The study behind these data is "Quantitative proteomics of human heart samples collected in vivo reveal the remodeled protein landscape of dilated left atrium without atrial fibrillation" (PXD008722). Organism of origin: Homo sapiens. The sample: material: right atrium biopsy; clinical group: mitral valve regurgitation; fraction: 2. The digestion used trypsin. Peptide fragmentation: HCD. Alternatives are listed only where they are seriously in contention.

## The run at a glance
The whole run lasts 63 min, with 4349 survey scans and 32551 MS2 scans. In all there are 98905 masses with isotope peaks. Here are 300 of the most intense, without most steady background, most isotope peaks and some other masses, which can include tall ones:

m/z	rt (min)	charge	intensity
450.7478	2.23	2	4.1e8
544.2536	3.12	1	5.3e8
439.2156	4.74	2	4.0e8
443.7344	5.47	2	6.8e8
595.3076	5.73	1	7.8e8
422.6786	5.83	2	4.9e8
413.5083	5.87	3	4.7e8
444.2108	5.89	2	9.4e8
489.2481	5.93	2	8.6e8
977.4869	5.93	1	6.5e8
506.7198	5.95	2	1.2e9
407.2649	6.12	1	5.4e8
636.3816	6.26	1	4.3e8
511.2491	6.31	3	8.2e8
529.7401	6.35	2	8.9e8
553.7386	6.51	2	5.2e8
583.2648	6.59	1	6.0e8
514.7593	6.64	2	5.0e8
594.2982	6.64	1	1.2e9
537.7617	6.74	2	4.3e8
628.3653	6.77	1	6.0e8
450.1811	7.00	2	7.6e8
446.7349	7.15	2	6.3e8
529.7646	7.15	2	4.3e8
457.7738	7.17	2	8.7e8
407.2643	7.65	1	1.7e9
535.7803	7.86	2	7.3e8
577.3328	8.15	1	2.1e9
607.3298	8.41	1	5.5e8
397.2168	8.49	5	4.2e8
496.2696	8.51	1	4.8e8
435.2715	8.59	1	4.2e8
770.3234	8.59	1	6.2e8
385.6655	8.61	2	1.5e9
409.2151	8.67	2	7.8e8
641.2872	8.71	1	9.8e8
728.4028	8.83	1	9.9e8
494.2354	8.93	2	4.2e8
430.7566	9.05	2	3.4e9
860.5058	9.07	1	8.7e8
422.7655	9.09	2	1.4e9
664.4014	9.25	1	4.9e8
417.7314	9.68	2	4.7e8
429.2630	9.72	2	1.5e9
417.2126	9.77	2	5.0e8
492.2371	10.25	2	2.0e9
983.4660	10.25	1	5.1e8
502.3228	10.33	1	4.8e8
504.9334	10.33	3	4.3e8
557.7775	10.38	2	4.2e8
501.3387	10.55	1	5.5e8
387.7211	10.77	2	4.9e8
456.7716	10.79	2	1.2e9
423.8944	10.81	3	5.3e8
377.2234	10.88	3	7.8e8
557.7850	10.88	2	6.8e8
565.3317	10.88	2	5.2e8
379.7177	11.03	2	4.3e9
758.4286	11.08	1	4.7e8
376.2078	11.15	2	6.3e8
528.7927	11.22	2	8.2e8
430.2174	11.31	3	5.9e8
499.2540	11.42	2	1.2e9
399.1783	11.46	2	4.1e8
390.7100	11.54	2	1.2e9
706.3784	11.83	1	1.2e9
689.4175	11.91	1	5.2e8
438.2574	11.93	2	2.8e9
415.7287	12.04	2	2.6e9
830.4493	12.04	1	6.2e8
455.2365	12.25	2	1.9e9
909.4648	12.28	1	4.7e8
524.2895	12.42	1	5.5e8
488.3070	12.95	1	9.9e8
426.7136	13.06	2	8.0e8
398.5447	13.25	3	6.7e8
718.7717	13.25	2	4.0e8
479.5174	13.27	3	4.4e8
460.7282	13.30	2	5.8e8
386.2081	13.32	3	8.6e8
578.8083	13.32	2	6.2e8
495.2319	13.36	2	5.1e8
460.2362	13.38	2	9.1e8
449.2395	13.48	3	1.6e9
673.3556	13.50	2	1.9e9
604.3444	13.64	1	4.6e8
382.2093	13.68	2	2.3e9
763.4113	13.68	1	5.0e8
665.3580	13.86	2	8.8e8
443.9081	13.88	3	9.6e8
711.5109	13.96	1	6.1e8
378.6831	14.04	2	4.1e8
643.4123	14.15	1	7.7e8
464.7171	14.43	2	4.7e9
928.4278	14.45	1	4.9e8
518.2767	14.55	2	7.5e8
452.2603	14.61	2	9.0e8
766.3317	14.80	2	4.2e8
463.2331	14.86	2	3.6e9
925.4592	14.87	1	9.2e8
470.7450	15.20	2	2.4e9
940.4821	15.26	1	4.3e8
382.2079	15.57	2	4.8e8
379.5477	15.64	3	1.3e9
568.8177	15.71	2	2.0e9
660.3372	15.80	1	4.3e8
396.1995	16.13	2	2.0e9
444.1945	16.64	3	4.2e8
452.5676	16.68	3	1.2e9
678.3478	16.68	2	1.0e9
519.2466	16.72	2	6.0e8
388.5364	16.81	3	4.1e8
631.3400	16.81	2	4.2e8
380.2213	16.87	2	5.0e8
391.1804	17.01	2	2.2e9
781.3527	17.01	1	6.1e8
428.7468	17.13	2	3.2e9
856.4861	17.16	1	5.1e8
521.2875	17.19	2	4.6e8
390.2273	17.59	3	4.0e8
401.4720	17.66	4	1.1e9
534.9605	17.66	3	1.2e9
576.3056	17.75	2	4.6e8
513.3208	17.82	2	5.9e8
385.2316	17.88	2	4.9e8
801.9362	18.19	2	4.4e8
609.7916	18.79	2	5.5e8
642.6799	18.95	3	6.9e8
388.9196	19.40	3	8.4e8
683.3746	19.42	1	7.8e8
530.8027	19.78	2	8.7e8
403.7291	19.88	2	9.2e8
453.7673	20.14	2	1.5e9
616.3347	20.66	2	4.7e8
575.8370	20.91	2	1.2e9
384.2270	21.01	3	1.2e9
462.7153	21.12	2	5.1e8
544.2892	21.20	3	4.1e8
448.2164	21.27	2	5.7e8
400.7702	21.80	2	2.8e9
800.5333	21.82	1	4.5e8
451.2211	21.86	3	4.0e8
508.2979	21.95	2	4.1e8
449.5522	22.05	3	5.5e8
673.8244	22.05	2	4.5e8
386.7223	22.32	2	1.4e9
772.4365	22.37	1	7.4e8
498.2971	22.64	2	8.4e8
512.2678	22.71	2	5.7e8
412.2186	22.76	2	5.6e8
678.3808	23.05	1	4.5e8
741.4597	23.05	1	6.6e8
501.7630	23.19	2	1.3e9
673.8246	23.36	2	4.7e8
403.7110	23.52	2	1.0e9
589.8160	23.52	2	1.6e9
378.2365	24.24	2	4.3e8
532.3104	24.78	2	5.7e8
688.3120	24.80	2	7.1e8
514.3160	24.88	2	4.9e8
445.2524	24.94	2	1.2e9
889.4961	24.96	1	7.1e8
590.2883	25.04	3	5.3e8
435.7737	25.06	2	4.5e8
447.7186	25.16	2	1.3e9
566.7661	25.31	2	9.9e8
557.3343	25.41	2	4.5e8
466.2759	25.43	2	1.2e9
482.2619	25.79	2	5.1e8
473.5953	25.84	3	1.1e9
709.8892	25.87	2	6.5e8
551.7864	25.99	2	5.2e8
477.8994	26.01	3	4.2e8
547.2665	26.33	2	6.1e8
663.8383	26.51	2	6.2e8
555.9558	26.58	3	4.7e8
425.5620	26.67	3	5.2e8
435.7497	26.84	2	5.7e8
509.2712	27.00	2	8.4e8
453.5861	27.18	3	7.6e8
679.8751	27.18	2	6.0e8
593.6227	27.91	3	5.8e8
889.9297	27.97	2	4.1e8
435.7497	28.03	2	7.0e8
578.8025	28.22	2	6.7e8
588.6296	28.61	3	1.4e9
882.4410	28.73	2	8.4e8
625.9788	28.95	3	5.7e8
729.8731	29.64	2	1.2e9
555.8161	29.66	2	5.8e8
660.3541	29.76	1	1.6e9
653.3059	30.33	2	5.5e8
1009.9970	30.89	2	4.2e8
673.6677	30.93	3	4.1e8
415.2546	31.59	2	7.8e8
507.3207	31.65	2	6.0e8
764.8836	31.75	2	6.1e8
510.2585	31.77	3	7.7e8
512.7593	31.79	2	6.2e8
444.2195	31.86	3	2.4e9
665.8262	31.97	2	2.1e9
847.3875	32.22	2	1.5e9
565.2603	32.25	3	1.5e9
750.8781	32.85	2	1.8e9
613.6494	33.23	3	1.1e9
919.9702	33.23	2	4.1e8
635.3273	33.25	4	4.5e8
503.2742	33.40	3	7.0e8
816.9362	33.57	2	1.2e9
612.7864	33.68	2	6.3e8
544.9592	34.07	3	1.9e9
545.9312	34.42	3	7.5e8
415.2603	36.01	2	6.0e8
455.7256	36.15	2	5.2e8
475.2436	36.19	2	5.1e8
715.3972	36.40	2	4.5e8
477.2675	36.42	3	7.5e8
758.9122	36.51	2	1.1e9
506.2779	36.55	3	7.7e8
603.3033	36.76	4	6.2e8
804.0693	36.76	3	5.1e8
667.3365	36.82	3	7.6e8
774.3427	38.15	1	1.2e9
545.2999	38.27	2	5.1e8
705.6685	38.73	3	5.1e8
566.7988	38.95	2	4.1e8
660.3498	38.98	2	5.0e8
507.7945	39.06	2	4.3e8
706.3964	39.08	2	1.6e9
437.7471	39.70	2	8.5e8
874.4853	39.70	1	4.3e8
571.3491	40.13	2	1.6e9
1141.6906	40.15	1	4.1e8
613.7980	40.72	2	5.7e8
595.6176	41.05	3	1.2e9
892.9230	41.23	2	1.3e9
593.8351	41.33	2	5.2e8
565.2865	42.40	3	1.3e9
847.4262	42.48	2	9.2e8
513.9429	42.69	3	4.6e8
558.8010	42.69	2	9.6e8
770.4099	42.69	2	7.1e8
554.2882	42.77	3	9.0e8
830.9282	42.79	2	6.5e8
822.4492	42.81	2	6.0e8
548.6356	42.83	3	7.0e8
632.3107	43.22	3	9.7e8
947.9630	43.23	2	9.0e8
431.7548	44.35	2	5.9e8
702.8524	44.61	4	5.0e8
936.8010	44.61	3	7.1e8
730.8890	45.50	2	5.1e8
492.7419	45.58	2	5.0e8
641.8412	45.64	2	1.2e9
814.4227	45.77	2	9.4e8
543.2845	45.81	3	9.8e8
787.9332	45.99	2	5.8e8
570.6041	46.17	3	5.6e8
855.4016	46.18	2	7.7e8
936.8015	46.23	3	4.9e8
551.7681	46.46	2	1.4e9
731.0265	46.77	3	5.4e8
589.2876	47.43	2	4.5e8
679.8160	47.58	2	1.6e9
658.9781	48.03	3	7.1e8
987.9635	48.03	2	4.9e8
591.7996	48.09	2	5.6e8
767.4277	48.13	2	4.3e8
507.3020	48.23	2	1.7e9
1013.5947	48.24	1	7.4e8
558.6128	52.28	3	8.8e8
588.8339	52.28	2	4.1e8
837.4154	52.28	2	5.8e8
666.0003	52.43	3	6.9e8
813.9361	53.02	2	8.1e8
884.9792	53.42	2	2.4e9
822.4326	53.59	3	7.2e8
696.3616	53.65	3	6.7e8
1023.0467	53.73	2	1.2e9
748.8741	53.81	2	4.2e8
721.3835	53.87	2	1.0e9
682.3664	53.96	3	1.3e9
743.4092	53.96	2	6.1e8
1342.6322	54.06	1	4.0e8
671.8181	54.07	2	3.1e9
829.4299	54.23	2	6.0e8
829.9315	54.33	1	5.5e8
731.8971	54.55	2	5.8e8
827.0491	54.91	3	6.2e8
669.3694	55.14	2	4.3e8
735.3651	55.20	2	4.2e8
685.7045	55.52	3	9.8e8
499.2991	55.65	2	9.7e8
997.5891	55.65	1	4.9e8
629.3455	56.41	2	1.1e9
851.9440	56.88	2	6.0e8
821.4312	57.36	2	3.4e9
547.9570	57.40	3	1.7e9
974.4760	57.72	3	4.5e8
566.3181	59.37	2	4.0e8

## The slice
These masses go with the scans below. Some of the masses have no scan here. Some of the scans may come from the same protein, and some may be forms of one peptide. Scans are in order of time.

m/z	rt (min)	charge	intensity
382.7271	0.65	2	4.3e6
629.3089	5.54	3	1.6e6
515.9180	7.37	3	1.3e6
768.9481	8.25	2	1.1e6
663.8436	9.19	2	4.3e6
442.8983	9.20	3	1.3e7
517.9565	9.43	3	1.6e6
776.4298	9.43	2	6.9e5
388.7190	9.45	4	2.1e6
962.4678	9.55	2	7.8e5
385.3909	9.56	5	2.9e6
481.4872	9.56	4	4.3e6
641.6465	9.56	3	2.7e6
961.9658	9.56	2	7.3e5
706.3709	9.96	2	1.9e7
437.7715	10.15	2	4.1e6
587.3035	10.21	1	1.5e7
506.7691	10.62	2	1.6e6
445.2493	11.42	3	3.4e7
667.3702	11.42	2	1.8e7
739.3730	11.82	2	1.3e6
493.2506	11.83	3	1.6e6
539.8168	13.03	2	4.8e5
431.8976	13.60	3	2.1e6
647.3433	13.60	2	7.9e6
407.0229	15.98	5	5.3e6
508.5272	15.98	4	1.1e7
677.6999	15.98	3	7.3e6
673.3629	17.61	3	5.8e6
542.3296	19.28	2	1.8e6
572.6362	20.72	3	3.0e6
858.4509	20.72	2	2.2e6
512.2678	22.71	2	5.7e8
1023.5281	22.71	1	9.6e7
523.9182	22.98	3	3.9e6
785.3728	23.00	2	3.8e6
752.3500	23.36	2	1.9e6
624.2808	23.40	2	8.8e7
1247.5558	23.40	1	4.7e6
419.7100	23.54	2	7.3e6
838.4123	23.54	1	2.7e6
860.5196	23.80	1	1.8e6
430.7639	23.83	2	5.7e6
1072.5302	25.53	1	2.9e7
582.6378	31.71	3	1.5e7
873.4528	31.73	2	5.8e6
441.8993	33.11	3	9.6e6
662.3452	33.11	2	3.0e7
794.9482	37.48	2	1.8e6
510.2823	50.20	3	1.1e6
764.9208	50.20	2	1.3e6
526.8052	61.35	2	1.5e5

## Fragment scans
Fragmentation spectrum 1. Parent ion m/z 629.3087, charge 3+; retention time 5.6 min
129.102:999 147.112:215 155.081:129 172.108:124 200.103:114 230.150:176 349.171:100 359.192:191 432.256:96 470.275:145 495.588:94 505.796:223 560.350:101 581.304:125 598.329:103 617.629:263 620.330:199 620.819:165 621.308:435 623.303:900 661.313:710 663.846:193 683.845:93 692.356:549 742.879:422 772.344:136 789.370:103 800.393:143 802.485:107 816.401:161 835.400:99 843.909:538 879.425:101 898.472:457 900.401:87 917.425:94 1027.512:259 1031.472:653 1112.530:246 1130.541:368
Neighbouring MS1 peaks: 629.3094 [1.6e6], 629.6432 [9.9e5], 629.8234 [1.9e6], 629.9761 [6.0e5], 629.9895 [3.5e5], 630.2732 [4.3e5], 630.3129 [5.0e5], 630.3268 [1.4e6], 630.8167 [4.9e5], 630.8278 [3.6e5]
What it could be:
1. QASDTGSNDAHNKKAVSR (99%)
From: Calpastatin (CAST, P20810)
Assignments: y4 432.256; y5 +K 560.350; y7 +NK 802.485; y8++ +H 470.275; y9++ +A 505.796; y11++ +ND 620.330; y12++ +S 663.846; y13++ +G 692.356; y14++ +T 742.879; y15++ +D 800.393; y16++ +S 843.909; y17++ +A 879.425; b2 +QA 200.103; y13-NH3++ 683.845; y16-NH3++ 835.400; a2 172.108; p-H2O+++ 623.303
Further peaks fit a co-eluting peptide: KVNQQPNTSDK (2+), giving y1 147.112; y3 349.171; b5 598.329; y6 661.313; y7 789.370; y8 917.425; y9 1031.472; b10 1112.530; y10 1130.541

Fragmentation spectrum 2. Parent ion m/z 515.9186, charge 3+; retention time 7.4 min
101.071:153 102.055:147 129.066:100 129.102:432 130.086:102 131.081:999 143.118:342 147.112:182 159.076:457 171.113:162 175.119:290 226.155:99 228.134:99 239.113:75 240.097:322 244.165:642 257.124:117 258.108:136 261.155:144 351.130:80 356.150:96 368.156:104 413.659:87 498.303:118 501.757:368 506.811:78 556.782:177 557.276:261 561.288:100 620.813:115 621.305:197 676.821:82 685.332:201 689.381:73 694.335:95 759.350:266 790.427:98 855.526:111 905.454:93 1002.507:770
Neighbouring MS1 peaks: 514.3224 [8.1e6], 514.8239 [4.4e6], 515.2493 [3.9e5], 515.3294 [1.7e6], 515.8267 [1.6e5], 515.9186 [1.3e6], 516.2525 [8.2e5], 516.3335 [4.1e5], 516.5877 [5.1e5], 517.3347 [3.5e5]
What it could be:
1. SAEQQPSEKSTEPK (99%)
From: Calpastatin (CAST, P20810)
Assignments: y1 +K 147.112; y2 +P 244.165; y5 +STE 561.288; y6 +K 689.381; y8 +SE 905.454; y9 +P 1002.507; y9++ 501.757; y12++ +EQQ 694.335; b2 +SA 159.076; y1-H2O 129.102; y1-NH3 130.086; y2-H2O 226.155; y10-H2O++ 556.782; y10-NH3++ 557.276; y11-H2O++ 620.813; y11-NH3++ 621.305; y12-H2O++ 685.332; a2 131.081; internal EQ-H2O 240.097; internal QQ 257.124; internal EQ 258.108; Q immonium 101.071; E immonium 102.055

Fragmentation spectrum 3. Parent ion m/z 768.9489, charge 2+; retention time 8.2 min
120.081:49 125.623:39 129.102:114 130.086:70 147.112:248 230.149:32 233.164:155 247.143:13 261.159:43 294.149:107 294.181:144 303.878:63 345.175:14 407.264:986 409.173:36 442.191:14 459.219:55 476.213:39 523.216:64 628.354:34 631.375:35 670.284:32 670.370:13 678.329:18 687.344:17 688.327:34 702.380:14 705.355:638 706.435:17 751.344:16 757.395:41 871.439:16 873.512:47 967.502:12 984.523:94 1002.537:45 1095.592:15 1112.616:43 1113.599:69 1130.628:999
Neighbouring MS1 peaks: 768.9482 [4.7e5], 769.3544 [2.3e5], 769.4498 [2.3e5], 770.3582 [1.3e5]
What it could be: none found

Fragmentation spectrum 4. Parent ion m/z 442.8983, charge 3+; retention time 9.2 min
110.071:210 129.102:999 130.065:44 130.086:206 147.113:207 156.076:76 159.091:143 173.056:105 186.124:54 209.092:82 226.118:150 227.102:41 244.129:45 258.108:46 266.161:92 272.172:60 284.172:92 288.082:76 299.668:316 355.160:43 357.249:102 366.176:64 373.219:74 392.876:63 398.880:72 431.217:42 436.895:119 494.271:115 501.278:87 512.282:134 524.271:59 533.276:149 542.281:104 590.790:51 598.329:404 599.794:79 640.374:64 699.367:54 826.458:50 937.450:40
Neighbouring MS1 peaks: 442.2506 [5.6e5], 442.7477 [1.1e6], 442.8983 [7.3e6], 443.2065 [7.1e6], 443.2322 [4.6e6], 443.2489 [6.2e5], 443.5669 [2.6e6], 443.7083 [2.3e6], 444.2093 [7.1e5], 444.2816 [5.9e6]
What it could be:
1. DKEQWKEVHK (99%)
From: L-lactate dehydrogenase A chain (LDHA, P00338)
Assignments: y1 +K 147.113; y2 +H 284.172; y4 +EV 512.282; y5 +K 640.374; y6 +W 826.458; y8++ +EQ 542.281; b2 +DK 244.129; b9++ 590.790; y1-H2O 129.102; y1-NH3 130.086; y2-H2O 266.161; y4-H2O 494.271; y8-H2O++ 533.276; b2-H2O 226.118; b2-NH3 227.102; b3-H2O 355.160; p-H2O+++ 436.895; internal EVH 366.176; H immonium 110.071; W immonium 159.091

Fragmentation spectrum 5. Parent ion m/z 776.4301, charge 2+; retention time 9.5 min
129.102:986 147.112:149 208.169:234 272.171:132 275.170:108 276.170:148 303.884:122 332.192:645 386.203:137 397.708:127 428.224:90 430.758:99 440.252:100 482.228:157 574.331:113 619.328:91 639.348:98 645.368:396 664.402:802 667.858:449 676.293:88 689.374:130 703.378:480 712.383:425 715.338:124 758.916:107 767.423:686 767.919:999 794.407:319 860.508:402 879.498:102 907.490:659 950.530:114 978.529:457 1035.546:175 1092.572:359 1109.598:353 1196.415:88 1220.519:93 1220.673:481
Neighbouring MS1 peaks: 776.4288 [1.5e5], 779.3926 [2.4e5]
What it could be:
1. RMGHAGAIIAGGKGGAK (99%)
From: Succinate--CoA ligase [ADP/GDP-forming] subunit alpha, mitochondrial (SUCLG1, P53597)
Assignments: y1 +K 147.112; y3 +GA 275.170; y4 +G 332.192; y7 +GGK 574.331; y8 +A 645.368; b4 482.228; b8 794.407; b8++ 397.708; b9 +I 907.490; b10 +A 978.529; b11 +G 1035.546; b12 +G 1092.572; b13 +K 1220.673; b14++ +G 639.348; b15++ +G 667.858; b16++ +A 703.378; y1-H2O 129.102; a9 879.498; a10 950.530; p-H2O++ 767.423; p-NH3++ 767.919

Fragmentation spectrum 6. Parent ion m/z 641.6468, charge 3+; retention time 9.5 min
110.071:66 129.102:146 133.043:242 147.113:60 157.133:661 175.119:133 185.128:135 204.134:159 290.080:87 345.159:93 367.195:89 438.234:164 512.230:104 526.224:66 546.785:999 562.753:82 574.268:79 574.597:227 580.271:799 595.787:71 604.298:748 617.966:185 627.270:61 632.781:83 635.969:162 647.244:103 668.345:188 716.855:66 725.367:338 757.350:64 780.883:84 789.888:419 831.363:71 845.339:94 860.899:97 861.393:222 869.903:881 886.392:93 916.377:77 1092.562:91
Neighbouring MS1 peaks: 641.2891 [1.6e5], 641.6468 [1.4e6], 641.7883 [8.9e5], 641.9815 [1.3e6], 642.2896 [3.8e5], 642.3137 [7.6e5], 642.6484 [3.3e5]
What it could be:
1. AIC(+57.02)ENKN(+0.98)GNPHRENLR (90%)
From: Angiogenin (ANG, P03950)
Assignments: y1 +R 175.119; y9 1092.562; y9++ 546.785; y10++ +N(+0.98) 604.298; y11++ +K 668.345; y12++ +N 725.367; y13++ +E 789.888; y14++ +C(+57.02) 869.903; y14+++ 580.271; y15+++ +I 617.966; b2 +AI 185.128; b3 +C(+57.02) 345.159; b7 831.363; y10-NH3++ 595.787; y12-NH3++ 716.855; y13-H2O++ 780.883; y14-H2O++ 860.899; y14-NH3++ 861.393; a2 157.133; p-NH3+++ 635.969; internal C(+57.02)E 290.080; H immonium 110.071; C(cam) immonium 133.043

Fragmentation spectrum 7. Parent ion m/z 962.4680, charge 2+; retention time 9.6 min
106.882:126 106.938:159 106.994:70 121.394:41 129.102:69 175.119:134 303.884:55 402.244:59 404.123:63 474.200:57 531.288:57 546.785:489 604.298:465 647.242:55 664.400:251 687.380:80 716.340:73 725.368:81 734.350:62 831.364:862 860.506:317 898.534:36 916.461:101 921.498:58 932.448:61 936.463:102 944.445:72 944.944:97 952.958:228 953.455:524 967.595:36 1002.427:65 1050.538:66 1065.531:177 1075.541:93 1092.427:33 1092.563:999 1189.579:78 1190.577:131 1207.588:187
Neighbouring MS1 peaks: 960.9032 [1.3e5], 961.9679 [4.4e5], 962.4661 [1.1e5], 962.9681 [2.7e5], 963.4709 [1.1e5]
What it could be:
1. AIC(+57.02)ENKN(+0.98)GNPHRENLR isolated at M+1 (90%)
From: Angiogenin (ANG, P03950)
Assignments: y1 +R 175.119; y3 +NL 402.244; y4 +E 531.288; y7 +PHR 921.498; y9 +GN 1092.563; y9++ 546.785; y10 +N(+0.98) 1207.588; y10++ 604.298; y12++ +NK 725.368; b4 474.200; b6 +NK 716.340; b7 +N(+0.98) 831.364; b9 +GN 1002.427; y9-NH3 1075.541; y10-H2O 1189.579; p-H2O++ 952.958; p-NH3++ 953.455; internal C(+57.02)EN 404.123; y10-H2O iso1 1190.577

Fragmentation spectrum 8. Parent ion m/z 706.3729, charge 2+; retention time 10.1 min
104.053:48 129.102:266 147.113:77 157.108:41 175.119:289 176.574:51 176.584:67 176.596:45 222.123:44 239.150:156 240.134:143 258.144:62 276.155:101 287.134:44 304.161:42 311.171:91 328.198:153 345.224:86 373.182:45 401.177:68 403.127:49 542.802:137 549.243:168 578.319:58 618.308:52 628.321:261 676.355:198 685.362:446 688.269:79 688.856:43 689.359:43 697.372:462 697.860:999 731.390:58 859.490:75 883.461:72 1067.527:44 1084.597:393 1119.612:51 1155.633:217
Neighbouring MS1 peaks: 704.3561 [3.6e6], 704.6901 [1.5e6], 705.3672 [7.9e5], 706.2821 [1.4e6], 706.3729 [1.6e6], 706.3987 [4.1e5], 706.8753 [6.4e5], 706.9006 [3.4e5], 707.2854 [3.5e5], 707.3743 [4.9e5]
What it could be:
1. SRERPSQPEGLR (90%)
From: Eukaryotic translation initiation factor 4 gamma 1 (EIF4G1, Q04637)
Assignments: y1 +R 175.119; y3 +GL 345.224; y8 883.461; b3 +SRE 373.182; b9 1067.527; y1-H2O 157.108; y3-NH3 328.198; p-H2O++ 697.372; p-NH3++ 697.860

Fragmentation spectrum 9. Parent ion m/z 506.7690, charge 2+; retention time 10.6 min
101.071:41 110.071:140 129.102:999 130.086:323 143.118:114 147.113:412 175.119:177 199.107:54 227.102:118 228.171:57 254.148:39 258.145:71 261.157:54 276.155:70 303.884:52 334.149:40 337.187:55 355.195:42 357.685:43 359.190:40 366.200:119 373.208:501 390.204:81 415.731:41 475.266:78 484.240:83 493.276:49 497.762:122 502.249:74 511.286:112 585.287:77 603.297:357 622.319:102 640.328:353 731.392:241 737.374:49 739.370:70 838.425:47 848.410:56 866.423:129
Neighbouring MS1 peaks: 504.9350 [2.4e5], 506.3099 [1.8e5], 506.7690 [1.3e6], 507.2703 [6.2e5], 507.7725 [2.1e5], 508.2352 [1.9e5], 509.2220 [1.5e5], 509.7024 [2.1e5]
What it could be:
1. (-17.03)-QAVKTEPEK (99%)
From: Calpastatin (CAST, P20810)
Assignments: y1 +K 147.113; y2 +E 276.155; y3 +P 373.208; y4 +E 502.249; y5 +T 603.297; y6 +K 731.392; y6++ 366.200; y7++ +V 415.731; b5 511.286; b6 +E 640.328; b7 +P 737.374; b8 +E 866.423; y1-H2O 129.102; y1-NH3 130.086; y2-H2O 258.145; y3-H2O 355.195; y4-H2O 484.240; y5-H2O 585.287; y6-NH3++ 357.685; b5-H2O 493.276; b6-H2O 622.319; b8-H2O 848.410; a3 254.148; a8 838.425; p-H2O++ 497.762; internal EP-CO 199.107; internal EP 227.102; internal VK 228.171; internal KTE 359.190; Q immonium 101.071

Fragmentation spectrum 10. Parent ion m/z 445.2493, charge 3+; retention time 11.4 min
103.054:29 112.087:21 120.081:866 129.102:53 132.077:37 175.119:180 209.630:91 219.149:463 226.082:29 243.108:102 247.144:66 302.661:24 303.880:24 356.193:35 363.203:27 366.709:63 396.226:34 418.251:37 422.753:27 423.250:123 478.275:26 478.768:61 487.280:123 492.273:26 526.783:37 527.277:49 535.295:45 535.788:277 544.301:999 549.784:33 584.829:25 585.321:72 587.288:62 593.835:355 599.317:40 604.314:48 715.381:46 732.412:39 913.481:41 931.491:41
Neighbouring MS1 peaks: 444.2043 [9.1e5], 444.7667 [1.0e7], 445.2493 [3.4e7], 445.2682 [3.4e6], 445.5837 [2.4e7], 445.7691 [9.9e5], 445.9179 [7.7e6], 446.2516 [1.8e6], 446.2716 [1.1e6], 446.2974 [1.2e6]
What it could be:
1. FVNQLKGESRR (99%)
From: MICOS complex subunit MIC60 (IMMT, Q16891)
Assignments: y1 +R 175.119; y3 +SR 418.251; y3++ 209.630; y5 +GE 604.314; y5++ 302.661; y6 +K 732.412; y6++ 366.709; y7++ +L 423.250; y8++ +Q 487.280; y9++ +N 544.301; y9+++ 363.203; y10++ +V 593.835; y10+++ 396.226; b2 +FV 247.144; y5-NH3 587.288; y6-NH3 715.381; y8-H2O++ 478.275; y8-NH3++ 478.768; y9-H2O++ 535.295; y9-NH3++ 535.788; y10-H2O++ 584.829; y10-NH3++ 585.321; a2 219.149; internal NQ 243.108; internal NQL 356.193; R-NH3 immonium 112.087; F immonium 120.081

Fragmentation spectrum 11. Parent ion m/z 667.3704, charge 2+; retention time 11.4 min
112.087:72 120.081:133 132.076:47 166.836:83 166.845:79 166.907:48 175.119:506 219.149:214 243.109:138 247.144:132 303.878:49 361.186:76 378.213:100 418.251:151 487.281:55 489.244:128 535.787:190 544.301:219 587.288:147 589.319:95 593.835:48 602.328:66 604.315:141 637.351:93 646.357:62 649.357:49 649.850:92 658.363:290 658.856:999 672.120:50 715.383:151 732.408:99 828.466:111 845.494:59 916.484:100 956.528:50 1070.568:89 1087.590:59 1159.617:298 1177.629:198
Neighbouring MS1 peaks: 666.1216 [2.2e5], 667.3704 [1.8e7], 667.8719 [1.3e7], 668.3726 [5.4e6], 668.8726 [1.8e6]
The same neutral mass as scan 10, in a different charge state and at about the same time. Shared peaks include scan 10's b2, y1, y3, y5, y6, y8++, y9++ and y10++.
What it could be:
1. FVNQLKGESRR (99%)
From: MICOS complex subunit MIC60 (IMMT, Q16891)
Assignments: y1 +R 175.119; y3 +SR 418.251; y5 +GE 604.315; y6 +K 732.408; y7 +L 845.494; y8++ +Q 487.281; y9 +N 1087.590; y9++ 544.301; y10++ +V 593.835; b2 +FV 247.144; b3 +N 361.186; b4 +Q 489.244; b5 +L 602.328; b8 +KGE 916.484; b10 +SR 1159.617; y5-NH3 587.288; y6-NH3 715.383; y7-NH3 828.466; y8-NH3 956.528; y9-NH3 1070.568; y9-NH3++ 535.787; a2 219.149; p-H2O++ 658.363; p-NH3++ 658.856; internal NQ 243.109; R-NH3 immonium 112.087; F immonium 120.081

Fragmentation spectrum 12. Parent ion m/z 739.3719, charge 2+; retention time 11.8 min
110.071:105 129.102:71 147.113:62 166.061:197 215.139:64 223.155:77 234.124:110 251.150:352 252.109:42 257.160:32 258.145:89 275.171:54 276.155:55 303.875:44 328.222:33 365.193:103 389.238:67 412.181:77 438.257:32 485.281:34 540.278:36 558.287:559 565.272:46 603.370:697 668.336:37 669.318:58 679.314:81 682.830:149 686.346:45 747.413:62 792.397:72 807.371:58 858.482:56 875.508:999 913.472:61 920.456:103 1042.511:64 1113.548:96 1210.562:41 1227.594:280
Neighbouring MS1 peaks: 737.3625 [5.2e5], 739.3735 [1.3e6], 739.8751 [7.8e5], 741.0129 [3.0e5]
What it could be:
1. IHNAENIQPGEQK (99%)
From: Eukaryotic translation initiation factor 4 gamma 1 (EIF4G1, Q04637)
Assignments: y1 +K 147.113; y2 +Q 275.171; y5 +PGE 558.287; y6 +Q 686.346; y8 +NI 913.472; y9 +E 1042.511; y10 +A 1113.548; y11 +N 1227.594; y12++ +H 682.830; b2 +IH 251.150; b3 +N 365.193; b5 +AE 565.272; b6 +N 679.314; b7 +I 792.397; b8 +Q 920.456; y1-H2O 129.102; y2-H2O 257.160; y2-NH3 258.145; y5-H2O 540.278; y6-H2O 668.336; y6-NH3 669.318; y11-NH3 1210.562; a2 223.155; internal HN 252.109; internal QPGE 412.181; H immonium 110.071

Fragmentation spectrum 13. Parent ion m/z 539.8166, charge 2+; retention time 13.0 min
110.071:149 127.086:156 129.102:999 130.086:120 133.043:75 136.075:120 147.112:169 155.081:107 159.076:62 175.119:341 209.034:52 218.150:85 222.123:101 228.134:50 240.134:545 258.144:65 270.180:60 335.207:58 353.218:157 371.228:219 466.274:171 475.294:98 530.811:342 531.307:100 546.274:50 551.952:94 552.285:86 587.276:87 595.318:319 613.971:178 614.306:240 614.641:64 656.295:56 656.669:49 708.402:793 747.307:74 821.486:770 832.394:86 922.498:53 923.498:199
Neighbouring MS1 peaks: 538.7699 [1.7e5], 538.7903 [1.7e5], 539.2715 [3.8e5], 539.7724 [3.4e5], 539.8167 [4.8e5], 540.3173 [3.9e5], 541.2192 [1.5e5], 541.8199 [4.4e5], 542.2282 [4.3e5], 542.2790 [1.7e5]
What it could be:
1. EKILEYKR (99%)
From: Desmoplakin (DSP, P15924)
Assignments: y1 +R 175.119; y3 +YK 466.274; y4 +E 595.318; y5 +L 708.402; y6 +I 821.486; y7++ +K 475.294; b2 +EK 258.144; b3 +I 371.228; b2-H2O 240.134; b3-H2O 353.218; p-H2O++ 530.811; p-NH3++ 531.307; Y immonium 136.075

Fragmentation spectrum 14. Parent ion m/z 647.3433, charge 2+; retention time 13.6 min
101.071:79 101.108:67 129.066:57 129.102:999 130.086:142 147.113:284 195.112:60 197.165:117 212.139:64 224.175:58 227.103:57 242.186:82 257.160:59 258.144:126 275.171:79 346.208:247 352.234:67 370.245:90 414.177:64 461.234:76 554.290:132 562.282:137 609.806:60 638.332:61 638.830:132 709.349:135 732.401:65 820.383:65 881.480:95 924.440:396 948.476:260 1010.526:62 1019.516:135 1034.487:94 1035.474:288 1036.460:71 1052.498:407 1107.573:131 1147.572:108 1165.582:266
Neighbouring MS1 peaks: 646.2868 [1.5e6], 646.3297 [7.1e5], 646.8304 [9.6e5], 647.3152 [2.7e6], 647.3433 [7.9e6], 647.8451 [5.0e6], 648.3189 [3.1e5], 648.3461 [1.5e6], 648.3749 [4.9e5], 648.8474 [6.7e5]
What it could be:
1. KIQSQFTDAQK (99%)
From: Desmoplakin (DSP, P15924)
Assignments: y1 +K 147.113; y2 +Q 275.171; y3 +A 346.208; y4 +D 461.234; y5 +T 562.282; y6 +F 709.349; y8 +SQ 924.440; y9 +Q 1052.498; y10 +I 1165.582; b2 +KI 242.186; b3 +Q 370.245; b6 +SQF 732.401; b8 +TD 948.476; b9 +A 1019.516; b10 +Q 1147.572; y1-H2O 129.102; y1-NH3 130.086; y2-H2O 257.160; y2-NH3 258.144; y7-NH3 820.383; y9-H2O 1034.487; y9-NH3 1035.474; b2-H2O 224.175; b3-H2O 352.234; a1 101.108; p-H2O++ 638.332; p-NH3++ 638.830; Q immonium 101.071

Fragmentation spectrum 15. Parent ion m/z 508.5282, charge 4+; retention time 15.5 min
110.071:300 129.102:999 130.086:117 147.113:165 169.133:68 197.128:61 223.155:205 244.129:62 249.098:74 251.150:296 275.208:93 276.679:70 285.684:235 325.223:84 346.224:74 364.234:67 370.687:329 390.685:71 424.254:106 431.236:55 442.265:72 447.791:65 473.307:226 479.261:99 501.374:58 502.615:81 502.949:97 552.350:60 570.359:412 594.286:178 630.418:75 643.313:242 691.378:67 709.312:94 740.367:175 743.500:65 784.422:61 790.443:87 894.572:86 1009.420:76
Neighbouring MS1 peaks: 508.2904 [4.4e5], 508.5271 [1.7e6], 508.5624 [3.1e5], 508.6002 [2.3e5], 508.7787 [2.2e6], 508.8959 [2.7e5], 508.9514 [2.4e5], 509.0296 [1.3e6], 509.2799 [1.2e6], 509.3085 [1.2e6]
What it could be:
1. HLLDDN(+0.98)GQDKPVKPPTKK (95%)
From: Calpastatin (CAST, P20810)
Assignments: y1 +K 147.113; y2 +K 275.208; y4 +PT 473.307; y5 +P 570.359; y5++ 285.684; y8 +PVK 894.572; y8++ 447.791; b2 +HL 251.150; b3 +L 364.234; b4 +D 479.261; b5 +D 594.286; b6 +N(+0.98) 709.312; b9 +GQD 1009.420; y1-H2O 129.102; y1-NH3 130.086; y5-H2O 552.350; y5-H2O++ 276.679; b3-H2O 346.224; a2 223.155; internal PV-CO 169.133; internal PV 197.128; internal DK 244.129; internal KPV 325.223; internal KPPT 424.254; H immonium 110.071

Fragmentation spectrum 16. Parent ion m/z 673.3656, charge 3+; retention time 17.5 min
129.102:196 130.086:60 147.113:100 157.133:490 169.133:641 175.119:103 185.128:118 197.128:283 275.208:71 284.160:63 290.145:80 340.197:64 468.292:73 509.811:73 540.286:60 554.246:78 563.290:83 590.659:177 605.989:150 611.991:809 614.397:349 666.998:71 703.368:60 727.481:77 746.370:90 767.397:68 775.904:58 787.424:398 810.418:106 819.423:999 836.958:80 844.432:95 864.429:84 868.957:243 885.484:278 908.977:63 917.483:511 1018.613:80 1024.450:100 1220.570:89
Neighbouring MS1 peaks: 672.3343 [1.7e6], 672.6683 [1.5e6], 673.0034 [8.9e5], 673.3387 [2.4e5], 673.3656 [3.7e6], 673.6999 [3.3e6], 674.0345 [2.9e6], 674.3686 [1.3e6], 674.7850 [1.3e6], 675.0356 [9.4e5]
What it could be:
1. AIPVSQQM(+15.99)EGPHLPNKKK (99%)
From: Calpastatin (CAST, P20810)
Assignments: y1 +K 147.113; y2 +K 275.208; y5 +PNK 614.397; y6 +L 727.481; y9 +GPH 1018.613; y9++ 509.811; y13++ 775.904; y14++ +S 819.423; y15++ +V 868.957; y16++ +P 917.483; y16+++ 611.991; b2 +AI 185.128; y1-H2O 129.102; y1-NH3 130.086; y12-NH3++ 703.368; y13-NH3++ 767.397; y14-CH4SO++ 787.424; y14-H2O++ 810.418; y15-CH4SO++ 836.958; y16-CH4SO++ 885.484; y16-NH3++ 908.977; a2 157.133; internal PV-CO 169.133; internal PV 197.128; internal PVS 284.160; internal PNK 340.197; internal PNKK 468.292

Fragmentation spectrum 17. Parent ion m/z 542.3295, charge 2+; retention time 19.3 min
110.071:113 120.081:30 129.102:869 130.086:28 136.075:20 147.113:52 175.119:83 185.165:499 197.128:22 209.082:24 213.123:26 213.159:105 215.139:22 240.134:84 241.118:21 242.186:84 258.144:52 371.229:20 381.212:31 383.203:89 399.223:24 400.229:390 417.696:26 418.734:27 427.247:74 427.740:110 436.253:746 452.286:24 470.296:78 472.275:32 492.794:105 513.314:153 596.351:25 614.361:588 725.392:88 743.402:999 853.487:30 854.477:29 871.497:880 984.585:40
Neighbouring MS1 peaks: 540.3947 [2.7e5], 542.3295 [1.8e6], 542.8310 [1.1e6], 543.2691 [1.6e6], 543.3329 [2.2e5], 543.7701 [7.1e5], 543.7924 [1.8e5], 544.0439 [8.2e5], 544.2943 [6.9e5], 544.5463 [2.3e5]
What it could be:
1. VIKETLPGAR (99%)
From: Methionine synthase (MTR, Q99707)
Assignments: y1 +R 175.119; y4 +PGA 400.229; y5 +L 513.314; y6 +T 614.361; y7 +E 743.402; y8 +K 871.497; y8++ 436.253; y9 +I 984.585; y9++ 492.794; b2 +VI 213.159; b4 +KE 470.296; y4-NH3 383.203; y6-H2O 596.351; y7-H2O 725.392; y8-H2O 853.487; y8-NH3 854.477; y8-H2O++ 427.247; y8-NH3++ 427.740; b4-H2O 452.286; a2 185.165; internal TL-H2O 197.128; internal TL 215.139; internal KE-H2O 240.134; internal IK 242.186; internal KE 258.144; internal IKE 371.229; internal IKET 472.275

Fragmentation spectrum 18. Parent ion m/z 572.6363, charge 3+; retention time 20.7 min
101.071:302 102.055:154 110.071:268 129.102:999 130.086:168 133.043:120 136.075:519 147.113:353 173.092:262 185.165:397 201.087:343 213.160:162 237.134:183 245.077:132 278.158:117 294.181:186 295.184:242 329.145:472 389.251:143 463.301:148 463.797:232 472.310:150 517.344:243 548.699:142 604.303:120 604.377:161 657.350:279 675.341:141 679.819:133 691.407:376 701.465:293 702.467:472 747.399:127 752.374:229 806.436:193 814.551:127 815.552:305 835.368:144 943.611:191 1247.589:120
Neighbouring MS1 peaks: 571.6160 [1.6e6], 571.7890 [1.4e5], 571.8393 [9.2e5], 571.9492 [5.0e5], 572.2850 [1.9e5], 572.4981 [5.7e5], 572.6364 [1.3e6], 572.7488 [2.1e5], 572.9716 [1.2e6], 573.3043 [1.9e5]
What it could be:
1. VLKQYDYDSSTIRK (99%)
From: Protein Niban 1 (NIBAN1, Q9BZQ8)
Assignments: y1 +K 147.113; y4 +TIR 517.344; y5 +S 604.377; y6 +S 691.407; y7 +D 806.436; y10 +YDY 1247.589; y12++ +KQ 752.374; b2 +VL 213.160; b6 747.399; y1-H2O 129.102; y1-NH3 130.086; y5-NH3++ 294.181; y11-NH3++ 679.819; a2 185.165; Q immonium 101.071; Y immonium 136.075

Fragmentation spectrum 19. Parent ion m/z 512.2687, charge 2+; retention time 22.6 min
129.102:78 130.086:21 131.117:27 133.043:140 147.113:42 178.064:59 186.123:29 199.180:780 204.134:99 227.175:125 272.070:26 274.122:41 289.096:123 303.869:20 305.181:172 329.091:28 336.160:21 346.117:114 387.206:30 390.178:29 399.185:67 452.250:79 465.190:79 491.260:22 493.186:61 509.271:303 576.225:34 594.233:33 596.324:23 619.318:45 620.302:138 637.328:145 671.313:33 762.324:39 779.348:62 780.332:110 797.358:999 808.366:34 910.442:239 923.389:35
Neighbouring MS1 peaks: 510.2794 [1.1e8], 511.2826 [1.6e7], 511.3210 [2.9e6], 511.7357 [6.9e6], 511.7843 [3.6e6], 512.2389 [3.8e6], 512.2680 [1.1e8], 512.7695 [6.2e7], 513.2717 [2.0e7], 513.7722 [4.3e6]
What it could be:
1. IIC(+57.02)QGFTGK (99%)
From: Succinate--CoA ligase [ADP/GDP-forming] subunit alpha, mitochondrial (SUCLG1, P53597)
Assignments: y1 +K 147.113; y2 +G 204.134; y3 +T 305.181; y4 +F 452.250; y5 +G 509.271; y6 +Q 637.328; y7 +C(+57.02) 797.358; y7++ 399.185; y8 +I 910.442; b2 +II 227.175; b3 +C(+57.02) 387.206; y1-H2O 129.102; y1-NH3 130.086; y2-H2O 186.123; y5-H2O 491.260; y6-H2O 619.318; y6-NH3 620.302; y7-H2O 779.348; y7-NH3 780.332; y7-H2O++ 390.178; a2 199.180; internal IC(+57.02) 274.122; internal C(+57.02)Q 289.096; internal C(+57.02)QG 346.117; internal C(+57.02)QGF 493.186; C(cam) immonium 133.043

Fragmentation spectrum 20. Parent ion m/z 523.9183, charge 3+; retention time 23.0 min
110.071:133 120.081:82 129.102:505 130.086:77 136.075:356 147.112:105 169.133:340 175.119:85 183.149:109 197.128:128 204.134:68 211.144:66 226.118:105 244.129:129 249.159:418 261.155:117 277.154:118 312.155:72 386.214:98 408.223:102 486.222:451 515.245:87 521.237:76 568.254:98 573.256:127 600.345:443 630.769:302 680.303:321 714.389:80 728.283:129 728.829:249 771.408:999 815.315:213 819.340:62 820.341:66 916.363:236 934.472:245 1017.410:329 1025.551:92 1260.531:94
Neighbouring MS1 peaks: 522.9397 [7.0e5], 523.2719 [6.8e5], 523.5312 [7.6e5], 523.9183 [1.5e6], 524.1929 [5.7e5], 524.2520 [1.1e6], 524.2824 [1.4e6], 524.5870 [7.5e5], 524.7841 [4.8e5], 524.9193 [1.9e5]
What it could be:
1. LPVDKTTSC(+57.02)C(+57.02)FGGK (99%)
From: Regucalcin (RGN, Q15493)
Assignments: y1 +K 147.112; y2 +G 204.134; y3 +G 261.155; y4 +F 408.223; y5 +C(+57.02) 568.254; y6 +C(+57.02) 728.283; y7 +S 815.315; y8 +T 916.363; y9 +T 1017.410; y10++ +K 573.256; y11 +D 1260.531; y11++ 630.769; y12++ +V 680.303; y13++ +P 728.829; y13+++ 486.222; b2 +LP 211.144; y1-H2O 129.102; y1-NH3 130.086; y3-NH3 244.129; a2 183.149; internal PVD 312.155; F immonium 120.081

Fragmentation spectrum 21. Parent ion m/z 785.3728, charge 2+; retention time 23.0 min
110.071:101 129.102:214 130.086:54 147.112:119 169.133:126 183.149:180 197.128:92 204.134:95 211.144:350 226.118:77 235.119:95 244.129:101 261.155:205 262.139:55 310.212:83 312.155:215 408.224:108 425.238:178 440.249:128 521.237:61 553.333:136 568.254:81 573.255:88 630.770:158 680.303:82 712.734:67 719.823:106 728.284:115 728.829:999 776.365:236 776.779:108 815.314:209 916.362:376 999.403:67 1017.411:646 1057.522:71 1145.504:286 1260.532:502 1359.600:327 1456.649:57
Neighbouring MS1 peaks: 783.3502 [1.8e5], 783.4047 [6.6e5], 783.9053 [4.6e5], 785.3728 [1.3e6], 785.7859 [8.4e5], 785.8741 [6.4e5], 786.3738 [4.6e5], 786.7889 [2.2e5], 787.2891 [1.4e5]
Same neutral mass as scan 20, at another charge and at about the same time. The peaks in common include scan 20's y7, y8, y9, y10++, y11, y11++, y12++ and y13++.
What it could be:
1. LPVDKTTSC(+57.02)C(+57.02)FGGK (99%)
From: Regucalcin (RGN, Q15493)
Assignments: y1 +K 147.112; y2 +G 204.134; y3 +G 261.155; y4 +F 408.224; y5 +C(+57.02) 568.254; y6 +C(+57.02) 728.284; y7 +S 815.314; y8 +T 916.362; y9 +T 1017.411; y10 +K 1145.504; y10++ 573.255; y11 +D 1260.532; y11++ 630.770; y12 +V 1359.600; y12++ 680.303; y13 +P 1456.649; y13++ 728.829; b2 +LP 211.144; b3 +V 310.212; b4 +D 425.238; b5 +K 553.333; y1-H2O 129.102; y1-NH3 130.086; y3-NH3 244.129; y9-H2O 999.403; y13-H2O++ 719.823; a2 183.149; p-H2O++ 776.365; internal PV-CO 169.133; internal PV 197.128; internal PVD 312.155; internal PVDK 440.249

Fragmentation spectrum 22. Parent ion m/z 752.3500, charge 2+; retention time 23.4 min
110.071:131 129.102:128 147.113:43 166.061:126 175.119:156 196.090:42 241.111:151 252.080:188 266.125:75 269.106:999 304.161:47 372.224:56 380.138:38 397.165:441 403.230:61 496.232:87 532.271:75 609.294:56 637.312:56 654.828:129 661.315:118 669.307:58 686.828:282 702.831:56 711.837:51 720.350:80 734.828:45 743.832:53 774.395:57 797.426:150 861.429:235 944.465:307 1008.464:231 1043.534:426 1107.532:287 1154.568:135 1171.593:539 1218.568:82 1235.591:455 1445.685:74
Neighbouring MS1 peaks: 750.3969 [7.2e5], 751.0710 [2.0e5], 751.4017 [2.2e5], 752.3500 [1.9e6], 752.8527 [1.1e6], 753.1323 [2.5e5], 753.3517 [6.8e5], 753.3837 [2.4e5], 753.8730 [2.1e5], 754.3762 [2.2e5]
What it could be:
1. MHQVM(+15.99)SIEEVER (99%)
From: Charged multivesicular body protein 6 (CHMP6, Q96FZ7)
Assignments: y1 +R 175.119; y2 +E 304.161; y3 +V 403.230; y4 +E 532.271; y5 +E 661.315; y6 +I 774.395; y7 +S 861.429; y8 +M(+15.99) 1008.464; y9 +V 1107.532; y10 +Q 1235.591; y11++ +H 686.828; b2 +MH 269.106; b3 +Q 397.165; b4 +V 496.232; y8-CH4SO 944.465; y9-CH4SO 1043.534; y10-CH4SO 1171.593; y10-NH3 1218.568; y10-H2O++ 609.294; y11-CH4SO++ 654.828; b3-NH3 380.138; a2 241.111; p-CH4SO++ 720.350; p-NH3++ 743.832; internal HQ 266.125; H immonium 110.071

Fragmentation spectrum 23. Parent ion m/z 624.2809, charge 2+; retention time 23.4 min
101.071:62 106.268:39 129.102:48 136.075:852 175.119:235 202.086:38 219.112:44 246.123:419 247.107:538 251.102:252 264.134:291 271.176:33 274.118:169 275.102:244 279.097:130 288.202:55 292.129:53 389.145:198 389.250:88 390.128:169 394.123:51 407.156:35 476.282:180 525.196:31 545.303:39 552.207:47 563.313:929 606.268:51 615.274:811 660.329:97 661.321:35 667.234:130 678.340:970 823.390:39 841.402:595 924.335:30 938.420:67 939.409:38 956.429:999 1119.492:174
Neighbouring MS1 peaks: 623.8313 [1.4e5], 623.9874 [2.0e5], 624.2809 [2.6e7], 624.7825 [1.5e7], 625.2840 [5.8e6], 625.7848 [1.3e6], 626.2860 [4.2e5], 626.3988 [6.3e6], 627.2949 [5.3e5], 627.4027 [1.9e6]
What it could be:
1. QYDYDSSTIR (99%)
From: Protein Niban 1 (NIBAN1, Q9BZQ8)
Assignments: y1 +R 175.119; y2 +I 288.202; y3 +T 389.250; y4 +S 476.282; y5 +S 563.313; y6 +D 678.340; y7 +Y 841.402; y8 +D 956.429; y9 +Y 1119.492; b2 +QY 292.129; b3 +D 407.156; y2-NH3 271.176; y5-H2O 545.303; y6-H2O 660.329; y7-H2O 823.390; y8-H2O 938.420; y8-NH3 939.409; b2-H2O 274.118; b2-NH3 275.102; b3-H2O 389.145; b3-NH3 390.128; b4-H2O 552.207; b5-H2O 667.234; a1 101.071; a2 264.134; p-H2O++ 615.274; internal YD-CO 251.102; internal YD 279.097; internal DYD 394.123; Y immonium 136.075

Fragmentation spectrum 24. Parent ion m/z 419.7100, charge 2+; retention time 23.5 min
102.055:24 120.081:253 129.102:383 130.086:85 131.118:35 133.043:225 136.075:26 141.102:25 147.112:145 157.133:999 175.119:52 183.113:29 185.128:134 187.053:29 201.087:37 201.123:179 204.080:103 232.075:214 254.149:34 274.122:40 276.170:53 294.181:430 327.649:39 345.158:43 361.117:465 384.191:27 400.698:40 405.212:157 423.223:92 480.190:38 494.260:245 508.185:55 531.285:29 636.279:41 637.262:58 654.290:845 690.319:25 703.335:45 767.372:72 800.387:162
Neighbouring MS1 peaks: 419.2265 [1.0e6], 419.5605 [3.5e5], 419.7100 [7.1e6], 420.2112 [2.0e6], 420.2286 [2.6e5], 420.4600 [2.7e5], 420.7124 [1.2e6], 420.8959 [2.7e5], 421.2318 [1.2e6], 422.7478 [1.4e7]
What it could be:
1. ALC(+57.02)AEFK (99%)
From: Translation initiation factor eIF2B subunit gamma (EIF2B3, Q9NR50)
Assignments: y1 +K 147.112; y2 +F 294.181; y3 +E 423.223; y4 +A 494.260; y5 +C(+57.02) 654.290; y5++ 327.649; y6 +L 767.372; y6++ 384.191; b2 +AL 185.128; b3 +C(+57.02) 345.158; y1-H2O 129.102; y1-NH3 130.086; y2-H2O 276.170; y3-H2O 405.212; y5-H2O 636.279; y5-NH3 637.262; a2 157.133; internal AE 201.087; internal C(+57.02)A-CO 204.080; internal C(+57.02)A 232.075; internal LC(+57.02) 274.122; internal C(+57.02)AE 361.117; internal C(+57.02)AEF 508.185; E immonium 102.055; F immonium 120.081; C(cam) immonium 133.043

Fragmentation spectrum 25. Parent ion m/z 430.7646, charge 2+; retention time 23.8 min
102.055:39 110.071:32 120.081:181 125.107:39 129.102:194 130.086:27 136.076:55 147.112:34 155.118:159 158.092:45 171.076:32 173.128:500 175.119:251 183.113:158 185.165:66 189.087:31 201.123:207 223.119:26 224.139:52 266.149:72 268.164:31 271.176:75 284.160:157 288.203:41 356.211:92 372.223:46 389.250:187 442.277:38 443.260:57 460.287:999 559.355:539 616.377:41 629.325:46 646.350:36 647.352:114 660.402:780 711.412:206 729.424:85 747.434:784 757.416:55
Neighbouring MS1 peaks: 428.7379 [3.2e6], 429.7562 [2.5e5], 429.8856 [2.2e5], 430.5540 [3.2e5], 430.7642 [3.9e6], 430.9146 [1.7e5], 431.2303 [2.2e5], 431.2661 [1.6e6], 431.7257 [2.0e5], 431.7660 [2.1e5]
What it could be:
1. TSLVAKNK (95%)
From: Bifunctional 3'-5' exonuclease/ATP-dependent helicase WRN (WRN, Q14191)
Assignments: y1 +K 147.112; y3 +KN 389.250; y4 +A 460.287; y5 +V 559.355; b2 +TS 189.087; y1-H2O 129.102; y1-NH3 130.086; y3-NH3 372.223; y4-H2O 442.277; y4-NH3 443.260; b2-H2O 171.076; b3-H2O 284.160

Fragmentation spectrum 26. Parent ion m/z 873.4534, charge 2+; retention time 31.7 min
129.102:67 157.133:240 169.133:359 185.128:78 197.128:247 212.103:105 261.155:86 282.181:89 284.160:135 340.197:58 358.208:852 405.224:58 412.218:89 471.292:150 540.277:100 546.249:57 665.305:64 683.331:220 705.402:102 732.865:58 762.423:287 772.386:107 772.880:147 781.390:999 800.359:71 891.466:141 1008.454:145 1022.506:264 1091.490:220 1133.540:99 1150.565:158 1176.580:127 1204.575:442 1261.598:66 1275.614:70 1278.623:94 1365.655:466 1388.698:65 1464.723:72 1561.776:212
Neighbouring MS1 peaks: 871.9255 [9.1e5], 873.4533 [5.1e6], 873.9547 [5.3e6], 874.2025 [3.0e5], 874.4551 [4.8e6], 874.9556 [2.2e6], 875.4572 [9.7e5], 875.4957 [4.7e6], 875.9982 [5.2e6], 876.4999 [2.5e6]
Against scan 16, the neutral mass is about 272.18 Da lighter. Recurring here: scan 16's b2. Shifted by that mass, divided by the ion's charge: that scan's y14++ to 683.331 (y12++ here), y15++ to 732.865 (y13++ here), y16++ to 781.390 (y14++ here).
What it could be:
1. AIPVSQQMEGPHLPNK (99%)
From: Calpastatin (CAST, P20810)
Assignments: y2 +NK 261.155; y3 +P 358.208; y4 +L 471.292; y6 +PH 705.402; y7 +G 762.423; y8 +E 891.466; y9 +M 1022.506; y10 +Q 1150.565; y11 +Q 1278.623; y12 +S 1365.655; y12++ 683.331; y13 +V 1464.723; y13++ 732.865; y14 +P 1561.776; y14++ 781.390; b2 +AI 185.128; b3 +P 282.181; b12 1275.614; b13 +L 1388.698; y1-H2O 129.102; y3-H2O 340.197; y10-NH3 1133.540; y11-NH3 1261.598; y14-H2O++ 772.386; y14-NH3++ 772.880; a2 157.133; internal PV-CO 169.133; internal PV 197.128; internal PN 212.103; internal PVS 284.160; internal GPHL 405.224; internal PVSQ 412.218; internal PVSQQ 540.277

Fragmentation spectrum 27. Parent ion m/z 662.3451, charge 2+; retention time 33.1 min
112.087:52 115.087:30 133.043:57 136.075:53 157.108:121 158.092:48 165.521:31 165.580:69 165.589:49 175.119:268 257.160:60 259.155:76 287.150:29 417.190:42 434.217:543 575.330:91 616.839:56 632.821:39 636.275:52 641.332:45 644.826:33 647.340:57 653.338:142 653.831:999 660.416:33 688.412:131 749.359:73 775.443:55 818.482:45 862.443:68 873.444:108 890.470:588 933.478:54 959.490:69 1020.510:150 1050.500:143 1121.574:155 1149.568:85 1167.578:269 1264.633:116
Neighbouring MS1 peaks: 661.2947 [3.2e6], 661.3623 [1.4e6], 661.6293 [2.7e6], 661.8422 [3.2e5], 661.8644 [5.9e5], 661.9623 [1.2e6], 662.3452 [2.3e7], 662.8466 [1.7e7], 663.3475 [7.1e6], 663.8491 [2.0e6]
What it could be:
1. RFSALLSDC(+57.02)VR (99%)
From: Protein Niban 1 (NIBAN1, Q9BZQ8)
Assignments: y1 +R 175.119; y3 +C(+57.02)V 434.217; y5 +SD 636.275; y6 +L 749.359; y7 +L 862.443; y8 +A 933.478; y9 +S 1020.510; y10 +F 1167.578; b5 575.330; b6 +L 688.412; b7 +S 775.443; b8 +D 890.470; b9 +C(+57.02) 1050.500; b10 +V 1149.568; y1-H2O 157.108; y1-NH3 158.092; y2-NH3 257.160; y3-NH3 417.190; b2-NH3 287.150; b8-NH3 873.444; a6 660.416; a10 1121.574; p-H2O++ 653.338; p-NH3++ 653.831; R-NH3 immonium 112.087; C(cam) immonium 133.043

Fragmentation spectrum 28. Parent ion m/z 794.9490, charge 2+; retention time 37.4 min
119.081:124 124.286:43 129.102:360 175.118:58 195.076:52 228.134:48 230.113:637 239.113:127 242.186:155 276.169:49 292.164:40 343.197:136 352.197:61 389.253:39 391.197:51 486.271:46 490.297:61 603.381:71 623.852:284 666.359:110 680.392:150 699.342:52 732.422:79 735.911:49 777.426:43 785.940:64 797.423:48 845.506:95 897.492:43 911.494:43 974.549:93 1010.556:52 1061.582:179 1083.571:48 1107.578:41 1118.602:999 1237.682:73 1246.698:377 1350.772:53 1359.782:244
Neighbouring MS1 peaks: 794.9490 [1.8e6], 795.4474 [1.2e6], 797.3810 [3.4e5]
What it could be:
1. TQLKGSELEITLTR (99%)
From: Isoleucine--tRNA ligase, cytoplasmic (IARS1, P41252)
Assignments: y1 +R 175.118; y2 +T 276.169; y3 +L 389.253; y4 +T 490.297; y5 +I 603.381; y6 +E 732.422; y7 +L 845.506; y8 +E 974.549; y9 +S 1061.582; y10 +G 1118.602; y11 +K 1246.698; y11++ 623.852; y12 +L 1359.782; y12++ 680.392; b2 +TQ 230.113; b3 +L 343.197; y13-NH3++ 735.911; p-H2O++ 785.940; internal LK 242.186

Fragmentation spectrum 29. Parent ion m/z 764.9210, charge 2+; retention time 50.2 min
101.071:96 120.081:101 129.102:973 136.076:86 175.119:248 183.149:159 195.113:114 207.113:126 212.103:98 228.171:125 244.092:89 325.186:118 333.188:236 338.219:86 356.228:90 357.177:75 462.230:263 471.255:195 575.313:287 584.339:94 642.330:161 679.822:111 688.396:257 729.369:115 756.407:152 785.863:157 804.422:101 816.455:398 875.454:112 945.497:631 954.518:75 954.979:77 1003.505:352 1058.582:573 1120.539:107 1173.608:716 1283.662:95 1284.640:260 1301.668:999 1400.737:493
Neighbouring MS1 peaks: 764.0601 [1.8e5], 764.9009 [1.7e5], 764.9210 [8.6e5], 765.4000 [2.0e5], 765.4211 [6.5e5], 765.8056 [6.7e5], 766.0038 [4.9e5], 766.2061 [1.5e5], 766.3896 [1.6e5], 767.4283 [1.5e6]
What it could be:
1. KVQDLEQLIESAR (99%)
From: Small G protein signaling modulator 1 (SGSM1, Q2NKQ1)
Assignments: y1 +R 175.119; y3 +SA 333.188; y4 +E 462.230; y5 +I 575.313; y6 +L 688.396; y7 +Q 816.455; y8 +E 945.497; y9 +L 1058.582; y10 +D 1173.608; y11 +Q 1301.668; y12 +V 1400.737; b2 +KV 228.171; b3 +Q 356.228; b4 +D 471.255; b5 +L 584.339; b8 +EQL 954.518; y11-NH3 1284.640; y11-H2O++ 642.330; b3-H2O 338.219; p-NH3++ 756.407; internal QD 244.092; internal QDL 357.177; Q immonium 101.071

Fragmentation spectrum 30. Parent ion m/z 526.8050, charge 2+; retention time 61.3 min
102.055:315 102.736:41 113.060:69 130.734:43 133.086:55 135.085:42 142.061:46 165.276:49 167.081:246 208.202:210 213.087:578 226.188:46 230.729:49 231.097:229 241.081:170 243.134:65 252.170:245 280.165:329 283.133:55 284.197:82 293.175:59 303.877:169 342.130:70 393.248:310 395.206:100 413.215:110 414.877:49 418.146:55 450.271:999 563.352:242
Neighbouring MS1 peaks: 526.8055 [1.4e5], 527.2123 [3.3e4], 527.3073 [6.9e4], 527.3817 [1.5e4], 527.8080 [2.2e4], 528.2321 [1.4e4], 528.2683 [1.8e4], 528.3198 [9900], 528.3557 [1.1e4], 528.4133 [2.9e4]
What it could be: unknown

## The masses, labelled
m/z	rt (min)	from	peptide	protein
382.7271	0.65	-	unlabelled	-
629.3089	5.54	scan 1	QASDTGSNDAHNKKAVSR	CAST
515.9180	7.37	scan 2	SAEQQPSEKSTEPK	CAST
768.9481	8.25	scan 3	unlabelled	-
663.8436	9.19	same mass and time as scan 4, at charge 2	DKEQWKEVHK	LDHA
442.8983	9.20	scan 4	DKEQWKEVHK	LDHA
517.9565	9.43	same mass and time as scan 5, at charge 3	RMGHAGAIIAGGKGGAK	SUCLG1
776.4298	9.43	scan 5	RMGHAGAIIAGGKGGAK	SUCLG1
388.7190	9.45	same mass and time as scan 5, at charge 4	RMGHAGAIIAGGKGGAK	SUCLG1
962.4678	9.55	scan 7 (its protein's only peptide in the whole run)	AIC(+57.02)ENKN(+0.98)GNPHRENLR isolated at M+1	ANG (rests on one peptide)
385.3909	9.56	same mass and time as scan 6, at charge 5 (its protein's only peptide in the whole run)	AIC(+57.02)ENKN(+0.98)GNPHRENLR	ANG (rests on one peptide)
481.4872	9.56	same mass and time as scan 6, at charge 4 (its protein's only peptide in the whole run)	AIC(+57.02)ENKN(+0.98)GNPHRENLR	ANG (rests on one peptide)
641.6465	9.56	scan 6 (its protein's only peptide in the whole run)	AIC(+57.02)ENKN(+0.98)GNPHRENLR	ANG (rests on one peptide)
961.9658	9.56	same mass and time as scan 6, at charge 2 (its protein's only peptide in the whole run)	AIC(+57.02)ENKN(+0.98)GNPHRENLR	ANG (rests on one peptide)
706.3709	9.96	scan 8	SRERPSQPEGLR	EIF4G1
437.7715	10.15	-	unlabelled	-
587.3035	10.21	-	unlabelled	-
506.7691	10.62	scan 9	(-17.03)-QAVKTEPEK	CAST
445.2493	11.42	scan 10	FVNQLKGESRR	IMMT
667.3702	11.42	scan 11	FVNQLKGESRR	IMMT
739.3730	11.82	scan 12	IHNAENIQPGEQK	EIF4G1
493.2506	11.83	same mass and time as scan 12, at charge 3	IHNAENIQPGEQK	EIF4G1
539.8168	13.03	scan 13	EKILEYKR	DSP
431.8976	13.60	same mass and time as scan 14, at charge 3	KIQSQFTDAQK	DSP
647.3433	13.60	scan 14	KIQSQFTDAQK	DSP
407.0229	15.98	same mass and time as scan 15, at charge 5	HLLDDN(+0.98)GQDKPVKPPTKK	CAST
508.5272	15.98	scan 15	HLLDDN(+0.98)GQDKPVKPPTKK	CAST
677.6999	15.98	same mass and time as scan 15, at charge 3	HLLDDN(+0.98)GQDKPVKPPTKK	CAST
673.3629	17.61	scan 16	AIPVSQQM(+15.99)EGPHLPNKKK	CAST
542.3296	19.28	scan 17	VIKETLPGAR	MTR
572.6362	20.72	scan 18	VLKQYDYDSSTIRK	NIBAN1
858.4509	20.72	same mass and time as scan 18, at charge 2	VLKQYDYDSSTIRK	NIBAN1
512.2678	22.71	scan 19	IIC(+57.02)QGFTGK	SUCLG1
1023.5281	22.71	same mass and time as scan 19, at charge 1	IIC(+57.02)QGFTGK	SUCLG1
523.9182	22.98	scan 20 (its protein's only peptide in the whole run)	LPVDKTTSC(+57.02)C(+57.02)FGGK	RGN (rests on one peptide)
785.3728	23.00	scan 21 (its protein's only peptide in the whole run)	LPVDKTTSC(+57.02)C(+57.02)FGGK	RGN (rests on one peptide)
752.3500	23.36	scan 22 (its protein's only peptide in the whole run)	MHQVM(+15.99)SIEEVER	CHMP6 (rests on one peptide)
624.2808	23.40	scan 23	QYDYDSSTIR	NIBAN1
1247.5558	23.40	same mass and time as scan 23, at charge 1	QYDYDSSTIR	NIBAN1
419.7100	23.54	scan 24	ALC(+57.02)AEFK	EIF2B3
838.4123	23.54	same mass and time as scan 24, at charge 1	ALC(+57.02)AEFK	EIF2B3
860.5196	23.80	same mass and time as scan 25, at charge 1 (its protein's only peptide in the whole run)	TSLVAKNK	WRN (rests on one peptide)
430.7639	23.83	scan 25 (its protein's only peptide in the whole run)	TSLVAKNK	WRN (rests on one peptide)
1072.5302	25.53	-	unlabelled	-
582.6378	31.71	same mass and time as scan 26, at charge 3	AIPVSQQMEGPHLPNK	CAST
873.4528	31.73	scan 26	AIPVSQQMEGPHLPNK	CAST
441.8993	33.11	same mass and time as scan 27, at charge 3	RFSALLSDC(+57.02)VR	NIBAN1
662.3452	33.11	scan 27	RFSALLSDC(+57.02)VR	NIBAN1
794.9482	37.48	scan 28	TQLKGSELEITLTR	IARS1
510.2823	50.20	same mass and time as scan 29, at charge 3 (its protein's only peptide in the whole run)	KVQDLEQLIESAR	SGSM1 (rests on one peptide)
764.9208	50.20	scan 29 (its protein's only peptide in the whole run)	KVQDLEQLIESAR	SGSM1 (rests on one peptide)
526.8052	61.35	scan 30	unlabelled	-

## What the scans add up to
- Scans 1, 2, 9, 15, 16 and 26: 6 peptides of Calpastatin (CAST, P20810). These scans cover residues 8-25, 29-37, 69-100 and 620-637 of its 708 residues.
- Scans 5 and 19: 2 peptides of Succinate--CoA ligase [ADP/GDP-forming] subunit alpha, mitochondrial (SUCLG1, P53597). These scans cover residues 58-66 and 296-312 of its 346 residues.
- Scans 8 and 12: 2 peptides of Eukaryotic translation initiation factor 4 gamma 1 (EIF4G1, Q04637). These scans cover residues 581-593 and 1194-1205 of its 1599 residues.
- Scans 13 and 14: 2 peptides of Desmoplakin (DSP, P15924). These scans cover residues 426-433 and 607-617 of its 2871 residues.
- Scans 18, 23 and 27: 3 peptides of Protein Niban 1 (NIBAN1, Q9BZQ8). These scans cover residues 186-196 and 480-493 of its 928 residues.